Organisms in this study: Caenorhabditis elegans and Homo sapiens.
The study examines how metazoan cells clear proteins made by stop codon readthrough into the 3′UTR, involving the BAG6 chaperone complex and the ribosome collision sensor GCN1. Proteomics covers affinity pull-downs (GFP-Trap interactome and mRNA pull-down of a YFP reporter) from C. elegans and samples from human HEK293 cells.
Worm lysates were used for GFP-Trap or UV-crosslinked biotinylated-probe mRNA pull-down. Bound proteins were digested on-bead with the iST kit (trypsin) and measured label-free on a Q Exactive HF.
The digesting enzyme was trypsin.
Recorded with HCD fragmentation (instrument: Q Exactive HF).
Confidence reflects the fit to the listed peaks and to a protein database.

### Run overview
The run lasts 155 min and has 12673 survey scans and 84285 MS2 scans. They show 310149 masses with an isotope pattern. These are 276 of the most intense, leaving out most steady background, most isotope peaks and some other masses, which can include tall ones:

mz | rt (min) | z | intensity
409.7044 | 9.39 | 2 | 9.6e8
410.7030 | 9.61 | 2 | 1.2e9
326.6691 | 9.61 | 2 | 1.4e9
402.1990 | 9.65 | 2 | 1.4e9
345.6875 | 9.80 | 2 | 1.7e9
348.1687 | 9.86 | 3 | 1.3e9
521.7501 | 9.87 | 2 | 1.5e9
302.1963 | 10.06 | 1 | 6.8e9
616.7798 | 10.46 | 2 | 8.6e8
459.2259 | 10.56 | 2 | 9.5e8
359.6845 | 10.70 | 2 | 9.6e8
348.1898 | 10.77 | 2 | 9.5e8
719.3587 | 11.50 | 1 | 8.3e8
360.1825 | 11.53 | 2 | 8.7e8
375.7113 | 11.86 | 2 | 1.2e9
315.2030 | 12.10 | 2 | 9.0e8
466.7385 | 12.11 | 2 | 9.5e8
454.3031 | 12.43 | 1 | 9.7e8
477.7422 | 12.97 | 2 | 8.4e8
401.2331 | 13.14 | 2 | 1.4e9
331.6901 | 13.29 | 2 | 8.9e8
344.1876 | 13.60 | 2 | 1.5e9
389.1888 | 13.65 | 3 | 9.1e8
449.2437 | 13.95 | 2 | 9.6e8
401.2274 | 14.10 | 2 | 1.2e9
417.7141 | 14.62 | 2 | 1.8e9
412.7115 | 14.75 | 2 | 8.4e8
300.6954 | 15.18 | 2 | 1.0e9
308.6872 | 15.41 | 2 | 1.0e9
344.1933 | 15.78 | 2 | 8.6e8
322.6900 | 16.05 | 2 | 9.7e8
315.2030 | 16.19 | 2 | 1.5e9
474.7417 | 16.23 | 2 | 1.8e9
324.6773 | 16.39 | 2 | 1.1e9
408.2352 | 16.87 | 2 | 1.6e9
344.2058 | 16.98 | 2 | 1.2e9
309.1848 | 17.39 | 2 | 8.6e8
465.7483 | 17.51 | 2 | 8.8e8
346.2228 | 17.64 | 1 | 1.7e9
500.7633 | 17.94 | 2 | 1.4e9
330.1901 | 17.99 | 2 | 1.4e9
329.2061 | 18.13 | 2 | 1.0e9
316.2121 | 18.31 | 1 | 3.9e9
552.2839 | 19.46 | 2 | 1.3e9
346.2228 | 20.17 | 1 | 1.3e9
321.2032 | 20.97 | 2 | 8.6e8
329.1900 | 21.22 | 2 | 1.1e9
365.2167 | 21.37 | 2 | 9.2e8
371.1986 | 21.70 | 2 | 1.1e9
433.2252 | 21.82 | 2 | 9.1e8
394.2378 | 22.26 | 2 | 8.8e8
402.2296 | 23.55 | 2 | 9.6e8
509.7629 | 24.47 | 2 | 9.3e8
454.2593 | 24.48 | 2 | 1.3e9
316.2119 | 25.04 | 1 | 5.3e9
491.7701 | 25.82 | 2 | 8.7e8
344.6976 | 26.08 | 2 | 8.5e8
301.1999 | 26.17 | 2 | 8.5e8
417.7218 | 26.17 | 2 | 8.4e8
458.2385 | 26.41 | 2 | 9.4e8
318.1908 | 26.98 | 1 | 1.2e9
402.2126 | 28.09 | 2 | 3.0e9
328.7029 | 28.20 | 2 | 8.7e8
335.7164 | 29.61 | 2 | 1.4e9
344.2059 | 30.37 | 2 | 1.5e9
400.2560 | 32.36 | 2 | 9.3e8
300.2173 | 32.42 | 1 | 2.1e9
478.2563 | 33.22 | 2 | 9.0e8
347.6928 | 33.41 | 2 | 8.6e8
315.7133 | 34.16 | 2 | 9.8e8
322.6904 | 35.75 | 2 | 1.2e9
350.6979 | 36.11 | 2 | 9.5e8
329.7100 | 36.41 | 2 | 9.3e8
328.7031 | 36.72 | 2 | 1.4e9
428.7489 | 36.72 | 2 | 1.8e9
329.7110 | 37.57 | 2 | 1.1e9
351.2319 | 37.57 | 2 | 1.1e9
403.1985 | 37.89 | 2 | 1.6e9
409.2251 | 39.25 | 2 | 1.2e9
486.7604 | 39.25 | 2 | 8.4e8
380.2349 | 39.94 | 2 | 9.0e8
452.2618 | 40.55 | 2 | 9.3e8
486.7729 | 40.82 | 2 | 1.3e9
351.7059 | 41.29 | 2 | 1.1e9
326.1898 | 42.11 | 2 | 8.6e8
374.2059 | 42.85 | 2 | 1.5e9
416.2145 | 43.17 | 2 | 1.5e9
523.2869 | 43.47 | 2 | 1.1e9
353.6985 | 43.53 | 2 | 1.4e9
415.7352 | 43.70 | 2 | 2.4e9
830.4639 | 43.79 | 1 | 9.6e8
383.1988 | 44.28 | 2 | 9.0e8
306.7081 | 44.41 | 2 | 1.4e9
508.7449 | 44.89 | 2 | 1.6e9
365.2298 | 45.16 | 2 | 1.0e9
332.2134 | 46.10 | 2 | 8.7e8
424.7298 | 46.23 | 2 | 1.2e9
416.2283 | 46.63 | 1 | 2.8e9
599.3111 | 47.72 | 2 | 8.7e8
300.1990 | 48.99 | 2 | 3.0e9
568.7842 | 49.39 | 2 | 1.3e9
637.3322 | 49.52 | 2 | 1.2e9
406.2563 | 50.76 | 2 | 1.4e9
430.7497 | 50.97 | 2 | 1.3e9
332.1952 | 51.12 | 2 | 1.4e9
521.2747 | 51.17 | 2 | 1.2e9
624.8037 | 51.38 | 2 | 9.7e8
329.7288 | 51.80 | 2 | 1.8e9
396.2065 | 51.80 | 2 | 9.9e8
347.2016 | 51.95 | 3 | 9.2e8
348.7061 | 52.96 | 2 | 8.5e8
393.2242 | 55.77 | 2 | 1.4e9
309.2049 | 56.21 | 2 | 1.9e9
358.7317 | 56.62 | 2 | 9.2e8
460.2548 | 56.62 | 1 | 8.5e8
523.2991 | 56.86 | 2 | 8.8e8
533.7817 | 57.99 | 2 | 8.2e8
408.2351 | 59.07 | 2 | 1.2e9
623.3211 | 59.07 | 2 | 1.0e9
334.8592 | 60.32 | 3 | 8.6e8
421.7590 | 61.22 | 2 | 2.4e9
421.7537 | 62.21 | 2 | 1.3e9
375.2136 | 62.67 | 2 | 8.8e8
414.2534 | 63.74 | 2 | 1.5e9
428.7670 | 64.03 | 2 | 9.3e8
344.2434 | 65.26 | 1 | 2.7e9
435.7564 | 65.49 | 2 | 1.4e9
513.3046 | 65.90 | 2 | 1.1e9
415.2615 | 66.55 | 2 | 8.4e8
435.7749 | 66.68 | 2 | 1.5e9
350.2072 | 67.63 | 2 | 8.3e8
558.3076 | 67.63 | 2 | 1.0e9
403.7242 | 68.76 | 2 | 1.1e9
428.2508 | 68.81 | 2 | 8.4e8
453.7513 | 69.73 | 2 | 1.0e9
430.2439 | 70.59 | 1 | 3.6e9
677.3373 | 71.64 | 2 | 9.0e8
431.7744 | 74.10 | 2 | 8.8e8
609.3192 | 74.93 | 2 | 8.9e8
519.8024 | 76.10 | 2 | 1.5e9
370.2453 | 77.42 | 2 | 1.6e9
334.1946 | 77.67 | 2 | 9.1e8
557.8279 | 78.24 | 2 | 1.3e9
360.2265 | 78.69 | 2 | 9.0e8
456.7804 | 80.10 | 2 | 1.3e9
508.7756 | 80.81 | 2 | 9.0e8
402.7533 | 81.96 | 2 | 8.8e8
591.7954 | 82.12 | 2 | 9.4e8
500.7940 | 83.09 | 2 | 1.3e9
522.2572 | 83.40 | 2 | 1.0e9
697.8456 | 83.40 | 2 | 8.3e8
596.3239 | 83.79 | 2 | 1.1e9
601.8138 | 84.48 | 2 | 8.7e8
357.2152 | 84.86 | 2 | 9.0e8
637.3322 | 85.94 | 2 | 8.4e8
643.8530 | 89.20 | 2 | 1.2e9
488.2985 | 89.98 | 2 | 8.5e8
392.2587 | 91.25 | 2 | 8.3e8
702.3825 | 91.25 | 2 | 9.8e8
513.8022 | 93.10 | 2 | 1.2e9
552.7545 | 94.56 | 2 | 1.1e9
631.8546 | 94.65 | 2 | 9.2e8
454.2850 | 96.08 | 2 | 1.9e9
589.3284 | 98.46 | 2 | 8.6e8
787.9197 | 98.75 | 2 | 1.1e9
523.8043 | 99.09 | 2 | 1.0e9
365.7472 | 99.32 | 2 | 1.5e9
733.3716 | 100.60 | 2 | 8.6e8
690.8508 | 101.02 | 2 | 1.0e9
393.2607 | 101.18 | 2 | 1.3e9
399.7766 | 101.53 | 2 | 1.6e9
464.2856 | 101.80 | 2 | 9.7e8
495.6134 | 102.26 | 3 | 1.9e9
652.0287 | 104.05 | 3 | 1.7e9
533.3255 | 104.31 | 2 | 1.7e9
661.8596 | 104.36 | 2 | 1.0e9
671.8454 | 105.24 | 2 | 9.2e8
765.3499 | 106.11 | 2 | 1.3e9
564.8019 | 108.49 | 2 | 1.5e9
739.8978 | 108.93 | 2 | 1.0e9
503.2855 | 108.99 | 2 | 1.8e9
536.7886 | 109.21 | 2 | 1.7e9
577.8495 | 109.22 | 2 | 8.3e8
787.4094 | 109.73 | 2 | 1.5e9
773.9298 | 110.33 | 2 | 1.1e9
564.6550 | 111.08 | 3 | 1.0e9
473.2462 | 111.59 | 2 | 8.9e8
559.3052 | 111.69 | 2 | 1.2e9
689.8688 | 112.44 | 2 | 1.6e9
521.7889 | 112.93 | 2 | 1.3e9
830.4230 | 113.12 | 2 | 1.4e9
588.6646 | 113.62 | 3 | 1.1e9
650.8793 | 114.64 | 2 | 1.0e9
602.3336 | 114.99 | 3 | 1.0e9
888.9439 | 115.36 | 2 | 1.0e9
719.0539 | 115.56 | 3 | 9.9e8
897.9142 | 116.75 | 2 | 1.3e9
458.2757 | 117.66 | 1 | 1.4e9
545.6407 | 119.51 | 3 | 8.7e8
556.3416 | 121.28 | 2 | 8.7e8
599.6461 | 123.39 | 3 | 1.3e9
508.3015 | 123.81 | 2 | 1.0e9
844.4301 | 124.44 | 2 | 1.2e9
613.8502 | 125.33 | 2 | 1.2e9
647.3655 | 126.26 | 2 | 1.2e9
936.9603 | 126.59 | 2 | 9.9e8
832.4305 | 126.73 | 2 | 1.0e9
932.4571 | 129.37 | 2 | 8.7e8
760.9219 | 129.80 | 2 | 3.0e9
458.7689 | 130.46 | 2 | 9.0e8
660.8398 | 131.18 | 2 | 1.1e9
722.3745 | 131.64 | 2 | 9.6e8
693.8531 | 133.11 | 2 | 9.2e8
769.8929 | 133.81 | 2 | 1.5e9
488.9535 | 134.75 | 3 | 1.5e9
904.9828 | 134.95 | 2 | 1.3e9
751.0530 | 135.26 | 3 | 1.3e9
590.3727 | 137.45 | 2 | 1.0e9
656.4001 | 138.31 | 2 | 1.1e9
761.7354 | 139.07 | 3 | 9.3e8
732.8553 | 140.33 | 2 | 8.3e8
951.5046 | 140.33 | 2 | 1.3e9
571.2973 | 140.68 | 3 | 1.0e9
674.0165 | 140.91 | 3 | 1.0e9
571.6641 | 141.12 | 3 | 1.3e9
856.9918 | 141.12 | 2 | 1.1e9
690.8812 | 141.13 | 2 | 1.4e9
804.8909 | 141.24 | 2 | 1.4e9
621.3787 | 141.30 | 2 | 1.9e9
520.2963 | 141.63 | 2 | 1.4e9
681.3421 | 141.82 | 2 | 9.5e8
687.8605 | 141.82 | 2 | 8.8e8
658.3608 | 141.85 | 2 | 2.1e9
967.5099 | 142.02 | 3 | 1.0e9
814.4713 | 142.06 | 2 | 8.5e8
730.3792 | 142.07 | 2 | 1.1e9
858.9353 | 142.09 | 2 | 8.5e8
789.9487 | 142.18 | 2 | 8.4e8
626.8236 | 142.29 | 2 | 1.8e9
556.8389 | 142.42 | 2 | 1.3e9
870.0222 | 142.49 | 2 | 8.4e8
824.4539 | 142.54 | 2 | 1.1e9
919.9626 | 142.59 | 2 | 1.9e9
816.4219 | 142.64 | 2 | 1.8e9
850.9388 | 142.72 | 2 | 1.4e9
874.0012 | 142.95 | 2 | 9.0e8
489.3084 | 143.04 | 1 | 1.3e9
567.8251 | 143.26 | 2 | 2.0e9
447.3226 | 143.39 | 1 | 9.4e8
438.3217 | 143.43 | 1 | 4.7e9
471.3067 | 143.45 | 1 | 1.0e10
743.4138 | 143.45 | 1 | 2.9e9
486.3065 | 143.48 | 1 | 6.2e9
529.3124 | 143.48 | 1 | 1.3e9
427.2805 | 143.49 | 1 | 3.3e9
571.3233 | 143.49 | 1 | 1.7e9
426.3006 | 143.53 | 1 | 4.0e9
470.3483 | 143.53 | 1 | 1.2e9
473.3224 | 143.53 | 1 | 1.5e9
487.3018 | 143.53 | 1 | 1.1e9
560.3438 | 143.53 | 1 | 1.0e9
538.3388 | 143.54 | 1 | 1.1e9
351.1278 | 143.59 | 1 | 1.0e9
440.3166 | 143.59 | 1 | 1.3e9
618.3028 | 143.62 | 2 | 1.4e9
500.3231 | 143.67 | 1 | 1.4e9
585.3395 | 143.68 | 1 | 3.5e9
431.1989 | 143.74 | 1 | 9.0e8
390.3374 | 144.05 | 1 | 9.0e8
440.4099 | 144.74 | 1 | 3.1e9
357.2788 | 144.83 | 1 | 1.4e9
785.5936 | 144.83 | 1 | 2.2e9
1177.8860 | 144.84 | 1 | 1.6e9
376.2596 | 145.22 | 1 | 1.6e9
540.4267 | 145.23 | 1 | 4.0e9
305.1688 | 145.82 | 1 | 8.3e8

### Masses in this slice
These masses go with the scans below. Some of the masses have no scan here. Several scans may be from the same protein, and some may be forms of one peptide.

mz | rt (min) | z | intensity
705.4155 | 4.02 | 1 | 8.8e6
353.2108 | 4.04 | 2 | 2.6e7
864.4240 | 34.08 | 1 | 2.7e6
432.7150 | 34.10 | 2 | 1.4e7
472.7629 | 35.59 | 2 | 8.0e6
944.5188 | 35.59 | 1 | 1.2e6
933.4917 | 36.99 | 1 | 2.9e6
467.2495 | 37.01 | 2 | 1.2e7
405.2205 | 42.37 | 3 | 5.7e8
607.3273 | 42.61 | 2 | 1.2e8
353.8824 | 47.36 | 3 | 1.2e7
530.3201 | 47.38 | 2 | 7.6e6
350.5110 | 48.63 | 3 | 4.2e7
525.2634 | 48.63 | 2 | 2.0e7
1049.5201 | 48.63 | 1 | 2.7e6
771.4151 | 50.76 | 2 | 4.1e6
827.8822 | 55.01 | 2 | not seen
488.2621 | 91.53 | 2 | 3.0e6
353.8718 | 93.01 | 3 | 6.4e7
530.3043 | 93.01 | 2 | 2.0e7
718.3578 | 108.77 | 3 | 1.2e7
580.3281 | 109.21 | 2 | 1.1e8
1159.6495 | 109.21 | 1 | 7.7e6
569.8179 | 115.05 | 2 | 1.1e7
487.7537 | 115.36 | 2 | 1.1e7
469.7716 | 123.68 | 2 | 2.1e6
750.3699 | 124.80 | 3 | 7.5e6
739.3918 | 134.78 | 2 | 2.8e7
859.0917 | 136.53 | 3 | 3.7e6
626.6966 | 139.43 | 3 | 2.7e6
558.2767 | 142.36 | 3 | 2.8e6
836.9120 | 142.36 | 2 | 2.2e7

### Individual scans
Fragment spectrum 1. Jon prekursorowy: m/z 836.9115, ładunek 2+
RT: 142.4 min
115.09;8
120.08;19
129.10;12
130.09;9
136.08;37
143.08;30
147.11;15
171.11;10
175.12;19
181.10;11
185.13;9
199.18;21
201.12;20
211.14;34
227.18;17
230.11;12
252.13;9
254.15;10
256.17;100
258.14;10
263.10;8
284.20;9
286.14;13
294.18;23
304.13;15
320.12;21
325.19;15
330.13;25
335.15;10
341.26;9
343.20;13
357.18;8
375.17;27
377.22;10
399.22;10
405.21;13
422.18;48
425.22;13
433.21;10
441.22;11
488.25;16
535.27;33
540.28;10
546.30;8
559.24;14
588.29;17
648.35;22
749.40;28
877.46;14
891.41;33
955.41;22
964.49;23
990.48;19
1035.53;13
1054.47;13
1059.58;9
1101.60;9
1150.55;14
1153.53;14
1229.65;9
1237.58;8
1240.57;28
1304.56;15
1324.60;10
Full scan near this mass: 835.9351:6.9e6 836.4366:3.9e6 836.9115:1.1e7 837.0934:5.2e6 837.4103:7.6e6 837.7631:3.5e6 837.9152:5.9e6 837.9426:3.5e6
Peak labels: 147.11 [y1], 294.18 [y2], 425.22 [y3], 588.29 [y4], 955.41 [y7], 1054.47 [y8], 1304.56 [y10], 143.08 [b2], 256.17 [b3], 129.10 [y1-H2O], 130.09 [y1-NH3], 891.41 [y7-CH4SO], 990.48 [y8-CH4SO], 1240.57 [y10-CH4SO], 115.09 [a2], 120.08 [immonium F], 136.08 [immonium Y]
Proposed peptides:
* AALLSYVGM(+15.99)YYMFK | 98%
Protein: ATP synthase subunit e, mitochondrial (CELE_F44E5.1, Q9XU97)

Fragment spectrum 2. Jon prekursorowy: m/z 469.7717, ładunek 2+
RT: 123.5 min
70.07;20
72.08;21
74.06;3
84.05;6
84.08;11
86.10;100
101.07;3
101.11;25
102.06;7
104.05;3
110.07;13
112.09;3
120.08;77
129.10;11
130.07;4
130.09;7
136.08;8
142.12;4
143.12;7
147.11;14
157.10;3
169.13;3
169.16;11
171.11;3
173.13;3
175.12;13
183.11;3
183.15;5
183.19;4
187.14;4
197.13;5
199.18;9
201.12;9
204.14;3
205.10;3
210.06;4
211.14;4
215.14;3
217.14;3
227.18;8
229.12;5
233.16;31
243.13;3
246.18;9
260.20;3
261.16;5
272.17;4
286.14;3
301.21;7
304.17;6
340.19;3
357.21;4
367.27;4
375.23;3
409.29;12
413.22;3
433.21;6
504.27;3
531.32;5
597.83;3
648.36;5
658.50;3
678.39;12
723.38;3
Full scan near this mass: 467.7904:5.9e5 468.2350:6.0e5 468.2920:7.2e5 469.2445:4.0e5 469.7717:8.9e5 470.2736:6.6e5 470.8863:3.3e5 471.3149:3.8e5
Peak labels: 147.11 [y1], 246.18 [y2], 375.23 [y3], 531.32 [y5], 678.39 [y6], 261.16 [b2], 129.10 [y1-H2O], 130.09 [y1-NH3], 357.21 [y3-H2O], 233.16 [a2], 157.10 [internal GV], 201.12 [internal VE-CO], 205.10 [internal FG], 229.12 [internal VE], 286.14 [internal GVE], 304.17 [internal FGV], 433.21 [internal FGVE], 72.08 [immonium V], 84.05 [immonium E-H2O], 84.08 [immonium K-NH3], 86.10 [immonium L/I], 101.11 [immonium K], 102.06 [immonium E], 120.08 [immonium F]
Proposed peptides:
* FLFGVEVK | 95%
Protein: Protein lin-61 (lin-61, B2D6M2)

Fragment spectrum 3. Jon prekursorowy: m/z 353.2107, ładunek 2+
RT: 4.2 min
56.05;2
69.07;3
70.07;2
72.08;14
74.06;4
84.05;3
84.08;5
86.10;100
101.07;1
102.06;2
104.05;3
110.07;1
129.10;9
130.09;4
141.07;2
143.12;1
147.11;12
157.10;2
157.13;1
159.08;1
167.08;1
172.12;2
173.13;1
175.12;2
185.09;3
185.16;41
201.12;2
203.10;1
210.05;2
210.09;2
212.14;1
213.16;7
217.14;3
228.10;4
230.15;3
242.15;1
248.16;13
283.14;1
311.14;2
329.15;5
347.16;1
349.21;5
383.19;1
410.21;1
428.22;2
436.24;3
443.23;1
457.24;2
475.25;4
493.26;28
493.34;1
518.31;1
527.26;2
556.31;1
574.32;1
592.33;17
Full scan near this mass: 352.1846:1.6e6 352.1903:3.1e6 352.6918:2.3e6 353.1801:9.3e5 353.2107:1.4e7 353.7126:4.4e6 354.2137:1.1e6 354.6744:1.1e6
Peak labels: 147.11 [y1], 248.16 [y2], 349.21 [y3], 436.24 [y4], 493.26 [y5], 592.33 [y6], 213.16 [b2], 129.10 [y1-H2O], 130.09 [y1-NH3], 230.15 [y2-H2O], 475.25 [y5-H2O], 574.32 [y6-H2O], 185.16 [a2], 157.10 [internal VG], 185.09 [internal TT-H2O], 203.10 [internal TT], 72.08 [immonium V], 74.06 [immonium T], 84.08 [immonium K-NH3], 86.10 [immonium L/I]
Proposed peptides:
* IVGSTTK | 95%
Protein: Probable glycerol-3-phosphate dehydrogenase 2 (gpdh-2, P34517)

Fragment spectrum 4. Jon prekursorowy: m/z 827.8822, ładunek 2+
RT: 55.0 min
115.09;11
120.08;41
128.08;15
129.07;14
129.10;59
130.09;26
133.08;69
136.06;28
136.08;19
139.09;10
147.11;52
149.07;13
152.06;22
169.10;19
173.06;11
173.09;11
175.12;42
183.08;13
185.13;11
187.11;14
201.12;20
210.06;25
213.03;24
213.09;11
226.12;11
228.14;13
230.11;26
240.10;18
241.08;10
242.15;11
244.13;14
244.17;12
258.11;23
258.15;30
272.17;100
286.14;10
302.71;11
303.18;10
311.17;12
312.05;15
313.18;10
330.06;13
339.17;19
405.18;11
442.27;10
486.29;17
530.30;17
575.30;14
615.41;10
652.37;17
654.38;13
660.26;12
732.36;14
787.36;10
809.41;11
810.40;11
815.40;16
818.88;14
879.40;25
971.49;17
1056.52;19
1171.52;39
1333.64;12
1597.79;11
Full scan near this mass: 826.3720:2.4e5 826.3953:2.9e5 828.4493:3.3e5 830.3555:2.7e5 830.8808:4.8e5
Peak labels: 175.12 [y1], 303.18 [y2], 530.30 [y5], 732.36 [y7], 879.40 [y8], 258.11 [b2], 405.18 [b3], 815.40 [y8-CH4SO], 971.49 [y10-CH4SO], 240.10 [b2-H2O], 241.08 [b2-NH3], 660.26 [b6-NH3], 230.11 [a2], 818.88 [prec-H2O^2], 228.14 [internal AGV], 120.08 [immonium F]
Proposed peptides:
* QEFTNGVM(+15.99)SDAGVQR | 99%
Protein: Secretory carrier-associated membrane protein (scm-1, G5EED5)

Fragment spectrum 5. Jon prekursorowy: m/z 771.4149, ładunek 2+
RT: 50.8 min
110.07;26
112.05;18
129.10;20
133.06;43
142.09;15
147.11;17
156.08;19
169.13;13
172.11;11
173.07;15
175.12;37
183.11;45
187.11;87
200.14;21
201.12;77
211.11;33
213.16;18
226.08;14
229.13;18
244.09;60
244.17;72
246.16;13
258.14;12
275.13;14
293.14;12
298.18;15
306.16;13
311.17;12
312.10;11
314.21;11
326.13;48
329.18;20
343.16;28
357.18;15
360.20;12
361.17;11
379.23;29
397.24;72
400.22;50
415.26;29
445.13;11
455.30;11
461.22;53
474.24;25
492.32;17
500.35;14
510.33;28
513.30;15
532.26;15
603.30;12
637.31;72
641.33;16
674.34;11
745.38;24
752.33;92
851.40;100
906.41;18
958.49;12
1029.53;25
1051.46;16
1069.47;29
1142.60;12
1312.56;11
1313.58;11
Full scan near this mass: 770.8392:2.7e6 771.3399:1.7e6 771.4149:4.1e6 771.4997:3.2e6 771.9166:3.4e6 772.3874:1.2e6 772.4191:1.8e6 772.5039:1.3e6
Peak labels: 156.08 [y1], 293.14 [y2], 461.22 [y4], 532.26 [y5], 603.30 [y6], 674.34 [y7], 745.38 [y8], 958.49 [y10], 1029.53 [y11], 1142.60 [y12], 329.18 [b3], 400.22 [b4], 513.30 [b5], 275.13 [y2-H2O], 311.17 [b3-H2O], 110.07 [immonium H]
Proposed peptides:
* AAK(+58.01)AIANVAAAAPAHH | 75%
Protein: ATP synthase subunit e, mitochondrial (CELE_F44E5.1, Q9XU97), if the peptide is right

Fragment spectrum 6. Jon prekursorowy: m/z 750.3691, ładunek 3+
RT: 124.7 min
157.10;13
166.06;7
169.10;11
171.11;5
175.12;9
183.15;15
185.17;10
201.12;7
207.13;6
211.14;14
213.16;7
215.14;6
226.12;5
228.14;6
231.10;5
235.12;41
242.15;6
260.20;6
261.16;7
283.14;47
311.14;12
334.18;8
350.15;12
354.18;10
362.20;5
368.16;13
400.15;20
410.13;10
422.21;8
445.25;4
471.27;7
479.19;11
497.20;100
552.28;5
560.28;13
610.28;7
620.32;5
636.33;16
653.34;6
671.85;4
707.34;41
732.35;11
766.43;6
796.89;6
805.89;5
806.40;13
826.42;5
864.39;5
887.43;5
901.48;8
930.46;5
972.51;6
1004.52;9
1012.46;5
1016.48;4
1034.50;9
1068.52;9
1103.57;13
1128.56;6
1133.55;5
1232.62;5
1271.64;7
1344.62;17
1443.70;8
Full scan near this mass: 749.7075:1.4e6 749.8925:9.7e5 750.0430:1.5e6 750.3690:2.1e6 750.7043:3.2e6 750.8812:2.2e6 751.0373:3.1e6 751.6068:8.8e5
Peak labels: 400.15 [y3], 497.20 [y4], 610.28 [y5], 707.34 [y6], 354.18 [y6^2], 806.40 [y7], 311.14 [b2], 368.16 [b3], 732.35 [b7], 930.46 [b9], 1344.62 [b13], 1443.70 [b14], 479.19 [y4-H2O], 350.15 [b3-H2O], 283.14 [a2], 171.11 [internal GI], 183.15 [internal PL-CO], 207.13 [internal HP-CO], 211.14 [internal PL], 228.14 [internal GIG], 231.10 [internal TE], 235.12 [internal HP], 445.25 [internal PLPH], 560.28 [internal PLPHD]
Proposed peptides:
* YFGIGGHPTPSTEVVPLPHDE | 99%
Protein: Protein dif-1 (dif-1, Q27257)

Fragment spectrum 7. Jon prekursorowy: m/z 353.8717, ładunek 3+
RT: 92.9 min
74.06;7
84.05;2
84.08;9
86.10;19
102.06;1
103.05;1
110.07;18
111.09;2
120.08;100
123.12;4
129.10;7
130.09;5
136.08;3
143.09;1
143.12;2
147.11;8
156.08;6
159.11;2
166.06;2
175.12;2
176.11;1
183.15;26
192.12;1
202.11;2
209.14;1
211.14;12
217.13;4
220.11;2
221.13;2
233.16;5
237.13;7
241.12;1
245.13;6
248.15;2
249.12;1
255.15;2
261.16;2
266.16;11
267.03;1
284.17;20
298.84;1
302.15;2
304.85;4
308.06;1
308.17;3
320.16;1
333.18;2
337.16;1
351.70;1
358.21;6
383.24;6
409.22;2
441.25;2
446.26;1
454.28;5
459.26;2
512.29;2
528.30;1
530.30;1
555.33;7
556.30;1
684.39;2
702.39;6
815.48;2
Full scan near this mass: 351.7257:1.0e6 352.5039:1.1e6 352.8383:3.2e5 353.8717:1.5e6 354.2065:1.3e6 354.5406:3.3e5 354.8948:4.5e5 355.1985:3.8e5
Peak labels: 147.11 [y1], 74.06 [y1^2], 284.17 [y2], 383.24 [y3], 192.12 [y3^2], 454.28 [y4], 555.33 [y5], 702.39 [y6], 351.70 [y6^2], 815.48 [y7], 304.85 [y8^3], 245.13 [b2], 358.21 [b3], 129.10 [y1-H2O], 130.09 [y1-NH3], 266.16 [y2-H2O], 684.39 [y6-H2O], 217.13 [a2], 530.30 [prec^2], 183.15 [internal PL-CO], 209.14 [internal VH-CO], 211.14 [internal PL], 221.13 [internal FT-CO], 233.16 [internal LF-CO], 237.13 [internal VH], 249.12 [internal FT], 261.16 [internal LF], 302.15 [internal FTA-H2O], 308.17 [internal AVH], 320.16 [internal FTA], 409.22 [internal TAVH], 459.26 [internal PLFT], 84.08 [immonium K-NH3], 86.10 [immonium L/I], 110.07 [immonium H], 120.08 [immonium F]
Proposed peptides:
* FPLFTAVHK | 99%
Protein: Probable glycerol-3-phosphate dehydrogenase 2 (gpdh-2, P34517)

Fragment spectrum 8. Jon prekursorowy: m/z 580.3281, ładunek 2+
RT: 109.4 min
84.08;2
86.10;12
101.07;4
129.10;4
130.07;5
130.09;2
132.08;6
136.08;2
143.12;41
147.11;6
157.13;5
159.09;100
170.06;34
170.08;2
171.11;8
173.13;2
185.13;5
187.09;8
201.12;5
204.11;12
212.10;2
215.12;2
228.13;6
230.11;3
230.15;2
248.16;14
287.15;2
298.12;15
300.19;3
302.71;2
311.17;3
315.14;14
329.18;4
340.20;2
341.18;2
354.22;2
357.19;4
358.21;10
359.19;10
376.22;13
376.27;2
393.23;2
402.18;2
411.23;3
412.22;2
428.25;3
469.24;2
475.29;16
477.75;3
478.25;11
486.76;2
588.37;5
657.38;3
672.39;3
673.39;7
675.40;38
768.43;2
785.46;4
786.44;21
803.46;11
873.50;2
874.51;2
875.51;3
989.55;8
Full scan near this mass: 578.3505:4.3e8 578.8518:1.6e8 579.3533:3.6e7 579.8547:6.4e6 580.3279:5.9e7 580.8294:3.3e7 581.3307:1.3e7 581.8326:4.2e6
Peak labels: 147.11 [y1], 248.16 [y2], 376.22 [y3], 475.29 [y4], 588.37 [y5], 675.40 [y6], 803.46 [y7], 989.55 [y8], 171.11 [b2], 357.19 [b3], 129.10 [y1-H2O], 130.09 [y1-NH3], 230.15 [y2-H2O], 358.21 [y3-H2O], 359.19 [y3-NH3], 785.46 [y7-H2O], 786.44 [y7-NH3], 393.23 [y7-H2O^2], 486.76 [y8-NH3^2], 143.12 [a2], 173.13 [internal SI-CO], 201.12 [internal SI], 212.10 [internal QT-H2O], 228.13 [internal VQ], 230.11 [internal QT], 287.15 [internal WQ-CO], 300.19 [internal SIV], 311.17 [internal QSI-H2O], 315.14 [internal WQ], 329.18 [internal QSI], 402.18 [internal WQS], 428.25 [internal QSIV], 84.08 [immonium K-NH3], 86.10 [immonium L/I], 101.07 [immonium Q], 159.09 [immonium W]
Proposed peptides:
* GIWQSIVQTK | 99%
Protein: ATP synthase subunit e, mitochondrial (CELE_F44E5.1, Q9XU97)

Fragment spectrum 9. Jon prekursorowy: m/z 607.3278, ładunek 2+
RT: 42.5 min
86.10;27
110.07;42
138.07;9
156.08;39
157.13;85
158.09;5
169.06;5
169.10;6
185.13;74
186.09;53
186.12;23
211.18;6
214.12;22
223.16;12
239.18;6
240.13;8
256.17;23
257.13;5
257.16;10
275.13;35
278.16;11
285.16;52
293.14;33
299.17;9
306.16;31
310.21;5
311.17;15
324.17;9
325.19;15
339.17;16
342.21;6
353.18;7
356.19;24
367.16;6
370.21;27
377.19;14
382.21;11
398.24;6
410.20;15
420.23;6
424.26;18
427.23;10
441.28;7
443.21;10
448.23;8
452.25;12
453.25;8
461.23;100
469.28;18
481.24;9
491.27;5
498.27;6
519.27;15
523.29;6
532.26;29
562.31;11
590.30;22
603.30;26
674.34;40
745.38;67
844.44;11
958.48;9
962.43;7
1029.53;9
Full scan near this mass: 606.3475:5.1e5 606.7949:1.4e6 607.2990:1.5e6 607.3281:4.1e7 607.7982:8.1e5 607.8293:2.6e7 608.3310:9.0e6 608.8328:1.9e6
Peak labels: 156.08 [y1], 293.14 [y2], 461.23 [y4], 532.26 [y5], 603.30 [y6], 674.34 [y7], 745.38 [y8], 844.44 [y9], 958.48 [y10], 1029.53 [y11], 185.13 [b2], 256.17 [b3], 370.21 [b4], 469.28 [b5], 138.07 [y1-H2O], 275.13 [y2-H2O], 443.21 [y4-H2O], 353.18 [b4-NH3], 452.25 [b5-NH3], 523.29 [b6-NH3], 157.13 [a2], 342.21 [a4], 441.28 [a5], 158.09 [internal AN-CO], 169.10 [internal AP], 186.09 [internal AN], 186.12 [internal NV-CO], 214.12 [internal NV], 240.13 [internal AAP], 285.16 [internal ANV], 299.17 [internal IAN], 306.16 [internal PAH], 311.17 [internal AAAP], 356.19 [internal ANVA], 377.19 [internal APAH], 398.24 [internal IANV], 86.10 [immonium L/I], 110.07 [immonium H]
Proposed peptides:
* AIANVAAAAPAHH | 99%
Protein: ATP synthase subunit e, mitochondrial (CELE_F44E5.1, Q9XU97)

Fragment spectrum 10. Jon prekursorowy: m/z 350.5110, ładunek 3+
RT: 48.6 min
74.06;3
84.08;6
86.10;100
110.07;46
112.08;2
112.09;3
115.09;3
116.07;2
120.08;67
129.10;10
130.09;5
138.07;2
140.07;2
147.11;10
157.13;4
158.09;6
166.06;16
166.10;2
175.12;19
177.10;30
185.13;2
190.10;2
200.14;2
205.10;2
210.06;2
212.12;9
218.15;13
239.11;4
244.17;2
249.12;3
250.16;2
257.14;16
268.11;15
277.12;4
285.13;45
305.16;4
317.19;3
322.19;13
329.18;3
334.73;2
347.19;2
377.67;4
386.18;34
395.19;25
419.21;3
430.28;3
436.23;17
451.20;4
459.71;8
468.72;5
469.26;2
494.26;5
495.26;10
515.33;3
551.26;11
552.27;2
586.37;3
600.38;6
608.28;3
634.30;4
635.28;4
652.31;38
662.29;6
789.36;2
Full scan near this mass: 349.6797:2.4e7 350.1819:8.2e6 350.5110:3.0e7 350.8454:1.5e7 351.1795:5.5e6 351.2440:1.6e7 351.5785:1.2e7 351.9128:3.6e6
Peak labels: 175.12 [y1], 322.19 [y2], 436.23 [y3], 551.26 [y4], 652.31 [y5], 789.36 [y6], 395.19 [y6^2], 468.72 [y7^2], 158.09 [y1-NH3], 305.16 [y2-NH3], 419.21 [y3-NH3], 634.30 [y5-H2O], 635.28 [y5-NH3], 386.18 [y6-H2O^2], 459.71 [y7-H2O^2], 239.11 [internal HT], 257.14 [internal FH-CO], 285.13 [internal FH], 74.06 [immonium T], 86.10 [immonium L/I], 110.07 [immonium H], 112.09 [immonium R-NH3], 120.08 [immonium F]
Proposed peptides:
* LFHTDNFR | 99%
Protein: Probable glycerol-3-phosphate dehydrogenase 2 (gpdh-2, P34517)

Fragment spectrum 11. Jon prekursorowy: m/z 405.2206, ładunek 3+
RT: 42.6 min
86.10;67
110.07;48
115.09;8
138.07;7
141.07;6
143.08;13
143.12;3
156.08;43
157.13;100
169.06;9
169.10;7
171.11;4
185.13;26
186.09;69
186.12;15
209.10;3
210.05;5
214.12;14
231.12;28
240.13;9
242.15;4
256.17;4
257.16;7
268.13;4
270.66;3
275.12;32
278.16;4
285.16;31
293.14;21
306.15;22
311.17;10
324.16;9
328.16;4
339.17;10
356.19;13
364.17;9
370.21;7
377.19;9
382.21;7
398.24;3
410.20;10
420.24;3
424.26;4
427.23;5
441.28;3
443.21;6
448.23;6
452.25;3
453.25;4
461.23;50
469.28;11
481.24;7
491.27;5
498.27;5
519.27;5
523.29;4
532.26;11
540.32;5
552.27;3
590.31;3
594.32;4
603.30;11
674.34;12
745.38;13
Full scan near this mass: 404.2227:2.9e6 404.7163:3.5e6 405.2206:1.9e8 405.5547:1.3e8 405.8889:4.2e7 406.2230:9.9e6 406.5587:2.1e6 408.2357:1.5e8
The same neutral mass as scan 9, in a different charge state and at about the same time. The peaks in common include scan 9's b5, y1, y2, y4, y5, y6, y7 and y8.
Peak labels: 156.08 [y1], 293.14 [y2], 364.17 [y3], 461.23 [y4], 231.12 [y4^2], 532.26 [y5], 603.30 [y6], 674.34 [y7], 745.38 [y8], 185.13 [b2], 256.17 [b3], 370.21 [b4], 469.28 [b5], 540.32 [b6], 138.07 [y1-H2O], 275.12 [y2-H2O], 443.21 [y4-H2O], 452.25 [b5-NH3], 523.29 [b6-NH3], 594.32 [b7-NH3], 157.13 [a2], 441.28 [a5], 115.09 [internal AA-CO], 143.08 [internal AA], 143.12 [internal VA-CO], 169.10 [internal AP], 171.11 [internal VA], 186.09 [internal AN], 186.12 [internal NV-CO], 209.10 [internal AH], 214.12 [internal NV], 240.13 [internal AAP], 242.15 [internal VAA], 285.16 [internal ANV], 306.15 [internal PAH], 311.17 [internal AAAP], 356.19 [internal ANVA], 377.19 [internal APAH], 398.24 [internal IANV], 86.10 [immonium L/I], 110.07 [immonium H]
Proposed peptides:
* AIANVAAAAPAHH | 99%
Protein: ATP synthase subunit e, mitochondrial (CELE_F44E5.1, Q9XU97)

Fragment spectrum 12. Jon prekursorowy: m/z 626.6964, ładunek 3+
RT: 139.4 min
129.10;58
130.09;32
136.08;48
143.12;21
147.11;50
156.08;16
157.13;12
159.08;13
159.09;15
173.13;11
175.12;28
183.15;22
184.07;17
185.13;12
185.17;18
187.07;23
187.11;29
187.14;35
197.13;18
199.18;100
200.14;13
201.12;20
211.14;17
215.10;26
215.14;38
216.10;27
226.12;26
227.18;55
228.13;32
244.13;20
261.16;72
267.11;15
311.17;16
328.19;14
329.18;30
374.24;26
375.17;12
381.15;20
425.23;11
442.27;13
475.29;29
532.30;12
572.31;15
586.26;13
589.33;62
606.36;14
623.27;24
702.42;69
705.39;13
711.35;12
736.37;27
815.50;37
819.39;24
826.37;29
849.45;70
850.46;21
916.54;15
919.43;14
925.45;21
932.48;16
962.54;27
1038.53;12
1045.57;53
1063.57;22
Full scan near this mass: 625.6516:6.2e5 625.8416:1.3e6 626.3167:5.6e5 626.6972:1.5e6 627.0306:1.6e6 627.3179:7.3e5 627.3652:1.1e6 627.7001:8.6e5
Peak labels: 147.11 [y1], 261.16 [y2], 374.24 [y3], 475.29 [y4], 589.33 [y5], 702.42 [y6], 815.50 [y7], 916.54 [y8], 705.39 [y13^2], 227.18 [b2], 606.36 [b5], 849.45 [b8], 425.23 [b8^2], 962.54 [b9], 1063.57 [b10], 532.30 [b10^2], 129.10 [y1-H2O], 130.09 [y1-NH3], 244.13 [y2-NH3], 572.31 [y5-NH3], 1045.57 [b10-H2O], 199.18 [a2], 159.08 [internal AD-CO], 187.07 [internal AD], 187.14 [internal LT-CO], 197.13 [internal LT-H2O], 200.14 [internal LN-CO], 215.14 [internal LT], 216.10 [internal NT], 228.13 [internal LN], 267.11 [internal EH], 311.17 [internal LNT-H2O], 329.18 [internal LNT], 381.15 [internal HGAD], 442.27 [internal TLLN]
Proposed peptides:
* ILIEHGADLTLLNTLNK | 99%
Protein: BRCT domain-containing protein (CELE_F36D3.5, O45463)

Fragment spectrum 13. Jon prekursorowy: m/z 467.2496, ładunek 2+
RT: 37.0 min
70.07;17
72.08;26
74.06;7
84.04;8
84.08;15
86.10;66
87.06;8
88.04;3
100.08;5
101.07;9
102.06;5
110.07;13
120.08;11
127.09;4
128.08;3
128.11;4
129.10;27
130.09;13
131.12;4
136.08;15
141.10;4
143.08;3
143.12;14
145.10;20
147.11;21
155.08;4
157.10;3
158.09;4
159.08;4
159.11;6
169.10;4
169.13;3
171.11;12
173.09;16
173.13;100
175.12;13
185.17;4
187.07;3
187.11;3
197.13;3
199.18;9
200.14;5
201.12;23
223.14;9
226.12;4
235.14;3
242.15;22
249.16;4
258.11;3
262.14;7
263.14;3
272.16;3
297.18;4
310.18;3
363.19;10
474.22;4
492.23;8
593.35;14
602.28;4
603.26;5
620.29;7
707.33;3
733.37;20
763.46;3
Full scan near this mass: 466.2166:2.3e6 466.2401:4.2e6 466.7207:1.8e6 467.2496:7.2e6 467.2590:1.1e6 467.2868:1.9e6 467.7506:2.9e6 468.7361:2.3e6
Peak labels: 147.11 [y1], 262.14 [y2], 363.19 [y3], 492.23 [y4], 620.29 [y5], 733.37 [y6], 201.12 [b2], 129.10 [y1-H2O], 130.09 [y1-NH3], 474.22 [y4-H2O], 602.28 [y5-H2O], 603.26 [y5-NH3], 173.13 [a2], 242.15 [internal LQ], 258.11 [internal QE], 74.06 [immonium T], 84.04 [immonium E-H2O], 84.08 [immonium K-NH3], 86.10 [immonium L/I], 88.04 [immonium D], 101.07 [immonium Q], 102.06 [immonium E]
Proposed peptides:
* SILQETDK | 99%
Protein: Large ribosomal subunit protein uL10m (mrpl-10, Q21083)

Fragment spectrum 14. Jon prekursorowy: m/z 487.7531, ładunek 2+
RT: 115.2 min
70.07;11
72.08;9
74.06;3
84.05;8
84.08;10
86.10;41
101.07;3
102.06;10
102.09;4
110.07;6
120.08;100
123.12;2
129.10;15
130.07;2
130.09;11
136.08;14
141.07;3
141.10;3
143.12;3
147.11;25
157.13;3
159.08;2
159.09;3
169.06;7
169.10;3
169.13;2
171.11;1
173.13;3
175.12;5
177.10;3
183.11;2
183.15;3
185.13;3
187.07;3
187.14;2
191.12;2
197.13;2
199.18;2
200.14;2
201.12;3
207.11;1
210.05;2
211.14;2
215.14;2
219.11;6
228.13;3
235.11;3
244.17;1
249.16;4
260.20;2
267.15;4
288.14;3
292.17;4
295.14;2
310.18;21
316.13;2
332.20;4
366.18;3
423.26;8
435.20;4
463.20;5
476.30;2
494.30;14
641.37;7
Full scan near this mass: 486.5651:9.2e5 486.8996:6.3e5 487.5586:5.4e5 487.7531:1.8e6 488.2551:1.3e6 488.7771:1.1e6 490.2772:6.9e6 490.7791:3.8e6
Peak labels: 147.11 [y1], 310.18 [y2], 423.26 [y3], 494.30 [y4], 641.37 [y5], 187.07 [b2], 129.10 [y1-H2O], 130.09 [y1-NH3], 292.17 [y2-H2O], 169.06 [b2-H2O], 316.13 [b3-H2O], 463.20 [b4-H2O], 102.06 [a1], 159.08 [a2], 157.13 [internal AL-CO], 185.13 [internal AL], 191.12 [internal FA-CO], 219.11 [internal FA], 267.15 [internal FF-CO], 295.14 [internal FF], 332.20 [internal FAL], 366.18 [internal FFA], 84.05 [immonium E-H2O], 84.08 [immonium K-NH3], 86.10 [immonium L/I], 120.08 [immonium F], 136.08 [immonium Y]
Proposed peptides:
* EGFFALYK | 99%
Protein: Protein dif-1 (dif-1, Q27257) (or a close relative)

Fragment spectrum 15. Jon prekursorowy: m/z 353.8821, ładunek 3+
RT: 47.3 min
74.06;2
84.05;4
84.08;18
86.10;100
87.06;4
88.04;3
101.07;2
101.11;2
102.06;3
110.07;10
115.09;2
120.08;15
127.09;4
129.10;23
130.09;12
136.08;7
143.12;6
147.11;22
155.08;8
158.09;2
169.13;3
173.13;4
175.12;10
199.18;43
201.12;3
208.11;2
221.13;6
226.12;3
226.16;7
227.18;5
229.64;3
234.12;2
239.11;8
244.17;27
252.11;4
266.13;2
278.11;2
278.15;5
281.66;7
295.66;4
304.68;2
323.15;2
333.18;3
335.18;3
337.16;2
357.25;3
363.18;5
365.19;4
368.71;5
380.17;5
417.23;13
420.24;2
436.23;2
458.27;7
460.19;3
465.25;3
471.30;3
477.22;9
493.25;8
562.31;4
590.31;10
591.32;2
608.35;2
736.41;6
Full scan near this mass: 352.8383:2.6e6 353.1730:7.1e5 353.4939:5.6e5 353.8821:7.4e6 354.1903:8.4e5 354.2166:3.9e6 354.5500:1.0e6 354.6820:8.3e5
Peak labels: 147.11 [y1], 74.06 [y1^2], 244.17 [y2], 357.25 [y3], 471.30 [y4], 608.35 [y5], 304.68 [y5^2], 736.41 [y7], 368.71 [y7^2], 417.23 [y8^2], 227.18 [b2], 129.10 [y1-H2O], 130.09 [y1-NH3], 226.16 [y2-H2O], 591.32 [y5-NH3], 199.18 [a2], 127.09 [internal PG-CO], 155.08 [internal PG], 226.12 [internal PGA], 252.11 [internal HN], 266.13 [internal GAH], 323.15 [internal AHN], 363.18 [internal PGAH], 365.19 [internal HNL], 380.17 [internal GAHN], 436.23 [internal AHNL], 477.22 [internal PGAHN], 590.31 [internal PGAHNL], 84.08 [immonium K-NH3], 86.10 [immonium L/I], 87.06 [immonium N], 101.11 [immonium K], 110.07 [immonium H]
Proposed peptides:
* IIPGAHNLPK | 99%
Protein: Rhodanese domain-containing protein (dhs-30, Q65ZI3)

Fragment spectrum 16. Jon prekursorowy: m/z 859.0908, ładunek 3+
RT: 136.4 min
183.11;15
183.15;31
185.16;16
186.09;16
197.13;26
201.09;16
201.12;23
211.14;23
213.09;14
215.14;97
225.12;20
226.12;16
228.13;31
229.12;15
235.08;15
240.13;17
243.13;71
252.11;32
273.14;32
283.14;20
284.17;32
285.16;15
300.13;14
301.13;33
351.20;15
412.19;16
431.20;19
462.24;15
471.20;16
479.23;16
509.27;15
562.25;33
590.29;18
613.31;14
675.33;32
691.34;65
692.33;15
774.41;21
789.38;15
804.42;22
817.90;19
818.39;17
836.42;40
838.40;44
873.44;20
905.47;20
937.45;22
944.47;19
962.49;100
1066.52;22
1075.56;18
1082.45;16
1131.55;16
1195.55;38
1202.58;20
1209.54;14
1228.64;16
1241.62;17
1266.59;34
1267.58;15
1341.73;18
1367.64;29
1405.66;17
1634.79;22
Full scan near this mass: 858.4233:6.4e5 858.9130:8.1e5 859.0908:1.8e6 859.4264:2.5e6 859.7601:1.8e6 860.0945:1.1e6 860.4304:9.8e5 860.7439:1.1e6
Peak labels: 284.17 [y2], 431.20 [y3], 562.25 [y4], 675.33 [y5], 838.40 [y6], 937.45 [y7], 1066.52 [y8], 1195.55 [y9], 1266.59 [y10], 1367.64 [y11], 789.38 [y13^2], 1634.79 [y14], 817.90 [y14^2], 243.13 [b2], 1131.55 [y9-CH4SO], 225.12 [b2-H2O], 509.27 [b5-H2O], 215.14 [a2], 283.14 [internal QGP], 285.16 [internal LNG], 300.13 [internal NGQ]
Proposed peptides:
* ELLNGQSAQGPLTAEEVYLMM(+15.99)HK | 90%
* ELLNGQSAQGPLTAEEVYLM(+15.99)MHK | 10%
Protein: Probable glycerol-3-phosphate dehydrogenase 2 (gpdh-2, P34517)

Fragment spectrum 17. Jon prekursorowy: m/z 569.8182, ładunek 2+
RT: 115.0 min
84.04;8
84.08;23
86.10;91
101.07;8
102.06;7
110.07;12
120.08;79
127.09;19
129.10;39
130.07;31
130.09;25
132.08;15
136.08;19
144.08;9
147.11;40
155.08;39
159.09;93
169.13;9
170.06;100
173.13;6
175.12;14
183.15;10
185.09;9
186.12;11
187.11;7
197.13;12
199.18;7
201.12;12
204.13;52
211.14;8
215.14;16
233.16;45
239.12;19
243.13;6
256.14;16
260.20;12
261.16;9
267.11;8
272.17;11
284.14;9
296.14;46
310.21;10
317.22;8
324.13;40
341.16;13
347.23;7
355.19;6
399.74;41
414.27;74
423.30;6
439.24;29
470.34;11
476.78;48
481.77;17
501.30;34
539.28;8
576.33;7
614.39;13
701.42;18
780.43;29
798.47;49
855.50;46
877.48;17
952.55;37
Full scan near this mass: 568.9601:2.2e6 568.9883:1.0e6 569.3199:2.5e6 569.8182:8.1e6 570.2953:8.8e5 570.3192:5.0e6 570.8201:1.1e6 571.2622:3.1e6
Peak labels: 147.11 [y1], 204.13 [y2], 317.22 [y3], 414.27 [y4], 501.30 [y5], 614.39 [y6], 701.42 [y7], 798.47 [y8], 399.74 [y8^2], 855.50 [y9], 952.55 [y10], 476.78 [y10^2], 284.14 [b2], 341.16 [b3], 129.10 [y1-H2O], 130.09 [y1-NH3], 186.12 [y2-H2O], 187.11 [y2-NH3], 256.14 [a2], 127.09 [internal PG-CO], 155.08 [internal PG], 173.13 [internal SL-CO], 183.15 [internal PL-CO], 185.09 [internal PS], 201.12 [internal SL], 211.14 [internal PL], 539.28 [internal PGPSLS], 84.08 [immonium K-NH3], 86.10 [immonium L/I], 159.09 [immonium W]
Proposed peptides:
* WPGPSLSPLGK | 99%
Protein: Gamma-glutamyltranspeptidase 1 (C53D5.5, Q9N5V4)

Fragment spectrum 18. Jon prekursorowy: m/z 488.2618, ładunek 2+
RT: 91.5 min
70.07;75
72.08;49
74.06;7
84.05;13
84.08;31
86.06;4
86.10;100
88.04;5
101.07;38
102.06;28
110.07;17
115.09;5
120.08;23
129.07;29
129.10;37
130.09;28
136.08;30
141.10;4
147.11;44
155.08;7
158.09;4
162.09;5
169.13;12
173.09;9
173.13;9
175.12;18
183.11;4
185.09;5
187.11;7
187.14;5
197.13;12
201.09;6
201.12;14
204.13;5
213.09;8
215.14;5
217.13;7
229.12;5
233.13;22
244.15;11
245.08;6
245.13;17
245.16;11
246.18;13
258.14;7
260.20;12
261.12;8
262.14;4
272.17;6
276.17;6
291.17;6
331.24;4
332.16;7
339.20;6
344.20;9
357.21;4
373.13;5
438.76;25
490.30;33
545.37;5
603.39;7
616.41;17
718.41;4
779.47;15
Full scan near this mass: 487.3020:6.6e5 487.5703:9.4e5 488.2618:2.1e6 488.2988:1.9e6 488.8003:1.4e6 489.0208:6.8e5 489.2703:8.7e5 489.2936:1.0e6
Peak labels: 147.11 [y1], 246.18 [y2], 490.30 [y4], 603.39 [y5], 718.41 [y6], 129.07 [b2], 373.13 [b4], 129.10 [y1-H2O], 130.09 [y1-NH3], 101.07 [a2], 173.09 [internal AE-CO], 201.09 [internal AE], 201.12 [internal DI-CO], 217.13 [internal PF-CO], 229.12 [internal DI], 245.08 [internal ED], 245.13 [internal PF], 344.20 [internal PFV], 70.07 [immonium P], 72.08 [immonium V], 84.05 [immonium E-H2O], 84.08 [immonium K-NH3], 86.10 [immonium L/I], 88.04 [immonium D], 102.06 [immonium E], 120.08 [immonium F]
Proposed peptides:
* GAEDIPFVK | 99%
Protein: Putative endoplasmic reticulum metallopeptidase 1-B (C44B7.11, Q18600)
Further peaks fit a co-eluting peptide: VPYALTAIK (2+), giving 197.13 [b2], 260.20 [y2], 331.24 [y3], 545.37 [y5], 616.41 [y6], 779.47 [y7]

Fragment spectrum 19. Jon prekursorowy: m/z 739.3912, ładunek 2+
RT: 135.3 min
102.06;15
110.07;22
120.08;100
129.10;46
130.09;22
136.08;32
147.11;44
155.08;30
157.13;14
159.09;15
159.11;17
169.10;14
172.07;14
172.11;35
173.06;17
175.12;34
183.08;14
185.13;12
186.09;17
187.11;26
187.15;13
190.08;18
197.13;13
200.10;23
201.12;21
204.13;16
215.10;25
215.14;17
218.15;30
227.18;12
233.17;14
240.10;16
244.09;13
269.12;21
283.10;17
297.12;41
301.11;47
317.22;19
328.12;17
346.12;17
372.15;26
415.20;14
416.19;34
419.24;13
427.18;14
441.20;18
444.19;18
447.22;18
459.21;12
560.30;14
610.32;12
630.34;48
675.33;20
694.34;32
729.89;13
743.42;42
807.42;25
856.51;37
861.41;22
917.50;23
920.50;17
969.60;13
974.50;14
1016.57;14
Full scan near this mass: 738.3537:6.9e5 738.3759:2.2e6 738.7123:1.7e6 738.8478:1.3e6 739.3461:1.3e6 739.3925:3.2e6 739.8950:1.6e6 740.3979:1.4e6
Peak labels: 147.11 [y1], 218.15 [y2], 317.22 [y3], 917.50 [y9], 1016.57 [y10], 200.10 [b2], 129.10 [y1-H2O], 130.09 [y1-NH3], 201.12 [y2-NH3], 630.34 [y13-H2O^2], 183.08 [b2-NH3], 240.10 [b3-NH3], 297.12 [b4-NH3], 444.19 [b5-NH3], 172.11 [a2], 729.89 [prec-H2O^2], 186.09 [internal AGG], 120.08 [immonium F]
Proposed peptides:
* QAGGFVDDVSALVAK picked at isotope +1 | 85%
Protein: Electron transfer flavoprotein subunit beta (etfb-1, Q9TXI4)
Further peaks fit a co-eluting peptide: VDETLILGAM(+15.99)PFR (2+), giving 175.12 [y1], 215.10 [b2], 419.24 [y3], 694.34 [y6], 807.42 [y7], 920.50 [y8]

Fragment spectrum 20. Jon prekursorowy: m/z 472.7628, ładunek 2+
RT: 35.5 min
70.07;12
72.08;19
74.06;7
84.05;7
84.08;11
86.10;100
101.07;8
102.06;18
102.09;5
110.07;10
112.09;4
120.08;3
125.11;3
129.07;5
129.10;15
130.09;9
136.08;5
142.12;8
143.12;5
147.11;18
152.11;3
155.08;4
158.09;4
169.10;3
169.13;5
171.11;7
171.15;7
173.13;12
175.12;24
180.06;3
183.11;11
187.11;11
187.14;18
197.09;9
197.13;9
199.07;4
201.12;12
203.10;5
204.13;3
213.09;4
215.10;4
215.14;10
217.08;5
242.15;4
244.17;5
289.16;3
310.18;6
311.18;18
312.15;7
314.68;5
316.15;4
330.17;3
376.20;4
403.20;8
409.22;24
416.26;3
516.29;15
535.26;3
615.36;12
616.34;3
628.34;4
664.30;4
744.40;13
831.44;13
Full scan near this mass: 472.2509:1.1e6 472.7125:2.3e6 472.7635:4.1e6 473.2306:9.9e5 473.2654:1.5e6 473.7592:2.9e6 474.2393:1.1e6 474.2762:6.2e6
Peak labels: 175.12 [y1], 289.16 [y2], 403.20 [y3], 516.29 [y4], 615.36 [y5], 744.40 [y6], 831.44 [y7], 201.12 [b2], 330.17 [b3], 158.09 [y1-NH3], 183.11 [b2-H2O], 312.15 [b3-H2O], 173.13 [a2], 199.07 [internal SE-H2O], 217.08 [internal SE], 316.15 [internal SEV], 72.08 [immonium V], 84.05 [immonium E-H2O], 86.10 [immonium L/I], 102.06 [immonium E], 112.09 [immonium R-NH3]
Proposed peptides:
* LSEVINNR | 99%
Protein: Probable glycerol-3-phosphate dehydrogenase 2 (gpdh-2, P34517)

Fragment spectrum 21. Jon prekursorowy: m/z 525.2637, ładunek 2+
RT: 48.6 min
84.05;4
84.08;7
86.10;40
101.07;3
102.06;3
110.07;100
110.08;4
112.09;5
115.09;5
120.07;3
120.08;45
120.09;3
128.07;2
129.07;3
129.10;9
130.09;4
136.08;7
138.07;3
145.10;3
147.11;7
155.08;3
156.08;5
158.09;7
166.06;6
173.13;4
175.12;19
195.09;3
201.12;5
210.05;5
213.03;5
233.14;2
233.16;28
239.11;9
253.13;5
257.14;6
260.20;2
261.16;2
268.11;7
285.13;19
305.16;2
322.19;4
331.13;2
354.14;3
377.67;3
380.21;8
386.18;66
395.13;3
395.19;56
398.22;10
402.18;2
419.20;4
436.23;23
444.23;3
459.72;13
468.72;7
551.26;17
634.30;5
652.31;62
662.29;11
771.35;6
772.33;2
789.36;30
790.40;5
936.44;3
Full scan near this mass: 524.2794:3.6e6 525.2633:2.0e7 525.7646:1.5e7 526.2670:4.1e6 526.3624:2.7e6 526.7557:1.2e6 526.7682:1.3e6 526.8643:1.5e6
Same neutral mass as scan 10, in a different charge state and at about the same time. Shared peaks include scan 10's y1, y2, y3, y4, y5, y6, y6^2 and y7^2.
Peak labels: 175.12 [y1], 322.19 [y2], 436.23 [y3], 551.26 [y4], 652.31 [y5], 789.36 [y6], 395.19 [y6^2], 936.44 [y7], 468.72 [y7^2], 261.16 [b2], 398.22 [b3], 158.09 [y1-NH3], 305.16 [y2-NH3], 419.20 [y3-NH3], 634.30 [y5-H2O], 771.35 [y6-H2O], 772.33 [y6-NH3], 386.18 [y6-H2O^2], 459.72 [y7-H2O^2], 380.21 [b3-H2O], 233.16 [a2], 239.11 [internal HT], 257.14 [internal FH-CO], 285.13 [internal FH], 331.13 [internal TDN], 354.14 [internal HTD], 86.10 [immonium L/I], 110.07 [immonium H], 112.09 [immonium R-NH3], 120.08 [immonium F]
Proposed peptides:
* LFHTDNFR | 99%
Protein: Probable glycerol-3-phosphate dehydrogenase 2 (gpdh-2, P34517)

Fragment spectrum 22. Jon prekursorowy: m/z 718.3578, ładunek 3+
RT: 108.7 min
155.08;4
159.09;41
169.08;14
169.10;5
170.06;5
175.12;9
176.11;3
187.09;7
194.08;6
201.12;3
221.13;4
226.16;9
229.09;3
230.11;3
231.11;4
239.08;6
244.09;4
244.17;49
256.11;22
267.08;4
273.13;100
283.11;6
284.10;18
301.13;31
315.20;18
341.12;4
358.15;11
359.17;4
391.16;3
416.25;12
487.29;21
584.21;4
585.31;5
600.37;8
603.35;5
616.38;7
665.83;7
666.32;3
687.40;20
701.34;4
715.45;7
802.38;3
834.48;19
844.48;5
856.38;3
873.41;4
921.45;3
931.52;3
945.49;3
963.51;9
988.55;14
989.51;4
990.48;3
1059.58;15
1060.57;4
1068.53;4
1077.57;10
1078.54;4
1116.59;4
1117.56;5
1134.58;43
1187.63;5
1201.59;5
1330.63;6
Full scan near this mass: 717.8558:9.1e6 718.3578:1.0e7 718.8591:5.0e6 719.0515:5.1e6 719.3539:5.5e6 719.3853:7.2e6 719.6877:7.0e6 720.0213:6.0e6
Peak labels: 921.45 [y8], 1068.53 [y9], 990.48 [y20^2], 155.08 [b2-H2O]
Proposed peptides:
* ATQAATQAAAGAAFNQATQGRF picked at isotope +1 | 55%
Protein: Secretory carrier-associated membrane protein (scm-1, G5EED5), if the peptide is right

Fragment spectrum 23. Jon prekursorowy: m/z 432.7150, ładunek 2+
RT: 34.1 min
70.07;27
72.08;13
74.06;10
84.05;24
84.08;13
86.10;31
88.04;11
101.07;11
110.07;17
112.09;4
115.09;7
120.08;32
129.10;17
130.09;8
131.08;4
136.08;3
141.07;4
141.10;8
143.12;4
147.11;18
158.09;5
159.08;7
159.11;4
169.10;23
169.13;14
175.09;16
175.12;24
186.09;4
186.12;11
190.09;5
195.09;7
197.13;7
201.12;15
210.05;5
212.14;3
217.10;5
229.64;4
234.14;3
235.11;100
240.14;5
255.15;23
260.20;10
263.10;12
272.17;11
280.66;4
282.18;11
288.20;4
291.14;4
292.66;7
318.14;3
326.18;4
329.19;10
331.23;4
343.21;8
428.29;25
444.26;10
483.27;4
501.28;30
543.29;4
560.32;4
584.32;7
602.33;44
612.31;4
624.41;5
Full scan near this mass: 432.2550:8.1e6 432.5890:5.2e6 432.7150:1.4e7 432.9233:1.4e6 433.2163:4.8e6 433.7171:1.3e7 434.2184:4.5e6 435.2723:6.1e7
Peak labels: 175.12 [y1], 272.17 [y2], 343.21 [y3], 444.26 [y4], 501.28 [y5], 602.33 [y6], 263.10 [b2], 158.09 [y1-NH3], 255.15 [y2-NH3], 326.18 [y3-NH3], 483.27 [y5-H2O], 584.32 [y6-H2O], 292.66 [y6-H2O^2], 88.04 [a1], 235.11 [a2], 131.08 [internal TG-CO], 141.07 [internal TG-H2O], 141.10 [internal AP-CO], 159.08 [internal TG], 169.10 [internal AP], 70.07 [immonium P], 74.06 [immonium T], 112.09 [immonium R-NH3], 120.08 [immonium F]
Proposed peptides:
* DFTGTAPR | 99%
Protein: Phosphatidylglycerophosphatase and protein-tyrosine phosphatase 1 (CELE_F28C6.8, I2HA91)

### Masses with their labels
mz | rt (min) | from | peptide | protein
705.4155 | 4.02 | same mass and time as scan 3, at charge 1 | IVGSTTK | gpdh-2
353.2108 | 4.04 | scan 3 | IVGSTTK | gpdh-2
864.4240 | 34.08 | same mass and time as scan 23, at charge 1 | DFTGTAPR | Phosphatidylglycerophosphatase and protein-tyrosine phosphatase 1 (I2HA91)
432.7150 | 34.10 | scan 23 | DFTGTAPR | Phosphatidylglycerophosphatase and protein-tyrosine phosphatase 1 (I2HA91)
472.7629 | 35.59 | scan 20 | LSEVINNR | gpdh-2
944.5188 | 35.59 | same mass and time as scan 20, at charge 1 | LSEVINNR | gpdh-2
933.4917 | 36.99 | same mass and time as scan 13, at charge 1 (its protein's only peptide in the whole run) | SILQETDK | mrpl-10 (rests on one peptide)
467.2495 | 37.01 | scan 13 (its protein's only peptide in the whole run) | SILQETDK | mrpl-10 (rests on one peptide)
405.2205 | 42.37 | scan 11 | AIANVAAAAPAHH | ATP synthase subunit e, mitochondrial (Q9XU97)
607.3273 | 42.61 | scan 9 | AIANVAAAAPAHH | ATP synthase subunit e, mitochondrial (Q9XU97)
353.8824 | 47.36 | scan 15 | IIPGAHNLPK | dhs-30
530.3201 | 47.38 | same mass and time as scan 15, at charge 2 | IIPGAHNLPK | dhs-30
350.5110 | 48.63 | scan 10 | LFHTDNFR | gpdh-2
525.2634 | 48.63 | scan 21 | LFHTDNFR | gpdh-2
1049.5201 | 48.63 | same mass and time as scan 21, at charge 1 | LFHTDNFR | gpdh-2
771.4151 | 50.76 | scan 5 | AAK(+58.01)AIANVAAAAPAHH (uncertain) | ATP synthase subunit e, mitochondrial (Q9XU97), if the peptide is right
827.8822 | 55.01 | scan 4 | QEFTNGVM(+15.99)SDAGVQR | scm-1
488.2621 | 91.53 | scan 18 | GAEDIPFVK | C44B7.11
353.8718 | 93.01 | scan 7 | FPLFTAVHK | gpdh-2
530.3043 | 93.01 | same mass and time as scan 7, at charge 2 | FPLFTAVHK | gpdh-2
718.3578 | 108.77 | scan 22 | ATQAATQAAAGAAFNQATQGRF picked at isotope +1 (uncertain) | scm-1, if the peptide is right
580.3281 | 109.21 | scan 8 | GIWQSIVQTK | ATP synthase subunit e, mitochondrial (Q9XU97)
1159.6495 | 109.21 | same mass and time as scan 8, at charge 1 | GIWQSIVQTK | ATP synthase subunit e, mitochondrial (Q9XU97)
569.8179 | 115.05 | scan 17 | WPGPSLSPLGK | C53D5.5
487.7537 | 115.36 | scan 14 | EGFFALYK | dif-1 (or a close relative)
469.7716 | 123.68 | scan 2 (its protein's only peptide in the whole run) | FLFGVEVK | lin-61 (rests on one peptide)
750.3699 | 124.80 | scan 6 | YFGIGGHPTPSTEVVPLPHDE | dif-1
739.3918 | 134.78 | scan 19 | QAGGFVDDVSALVAK picked at isotope +1 | etfb-1
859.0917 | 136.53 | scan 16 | ELLNGQSAQGPLTAEEVYLMM(+15.99)HK (site uncertain) | gpdh-2
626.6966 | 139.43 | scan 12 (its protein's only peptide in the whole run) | ILIEHGADLTLLNTLNK | BRCT domain-containing protein (O45463) (rests on one peptide)
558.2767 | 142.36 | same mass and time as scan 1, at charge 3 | AALLSYVGM(+15.99)YYMFK | ATP synthase subunit e, mitochondrial (Q9XU97)
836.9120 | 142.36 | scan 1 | AALLSYVGM(+15.99)YYMFK | ATP synthase subunit e, mitochondrial (Q9XU97)

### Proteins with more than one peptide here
- Scans 1, 8, 9 and 11: 3 peptides of ATP synthase subunit e, mitochondrial (CELE_F44E5.1, Q9XU97). These scans cover residues 7-16, 34-47 and 66-78 of its 78 residues. Scan 5 may belong here too.
- Scans 3, 7, 10, 16, 20 and 21: 5 peptides of Probable glycerol-3-phosphate dehydrogenase 2 (gpdh-2, P34517). These scans cover residues 53-59, 83-90, 224-231, 333-355 and 362-370 of its 392 residues.
- Scans 6 and 14: 2 peptides of Protein dif-1 (dif-1, Q27257). These scans cover residues 60-67 and 292-312 of its 312 residues. 1 of the peptides could also come from a close relative.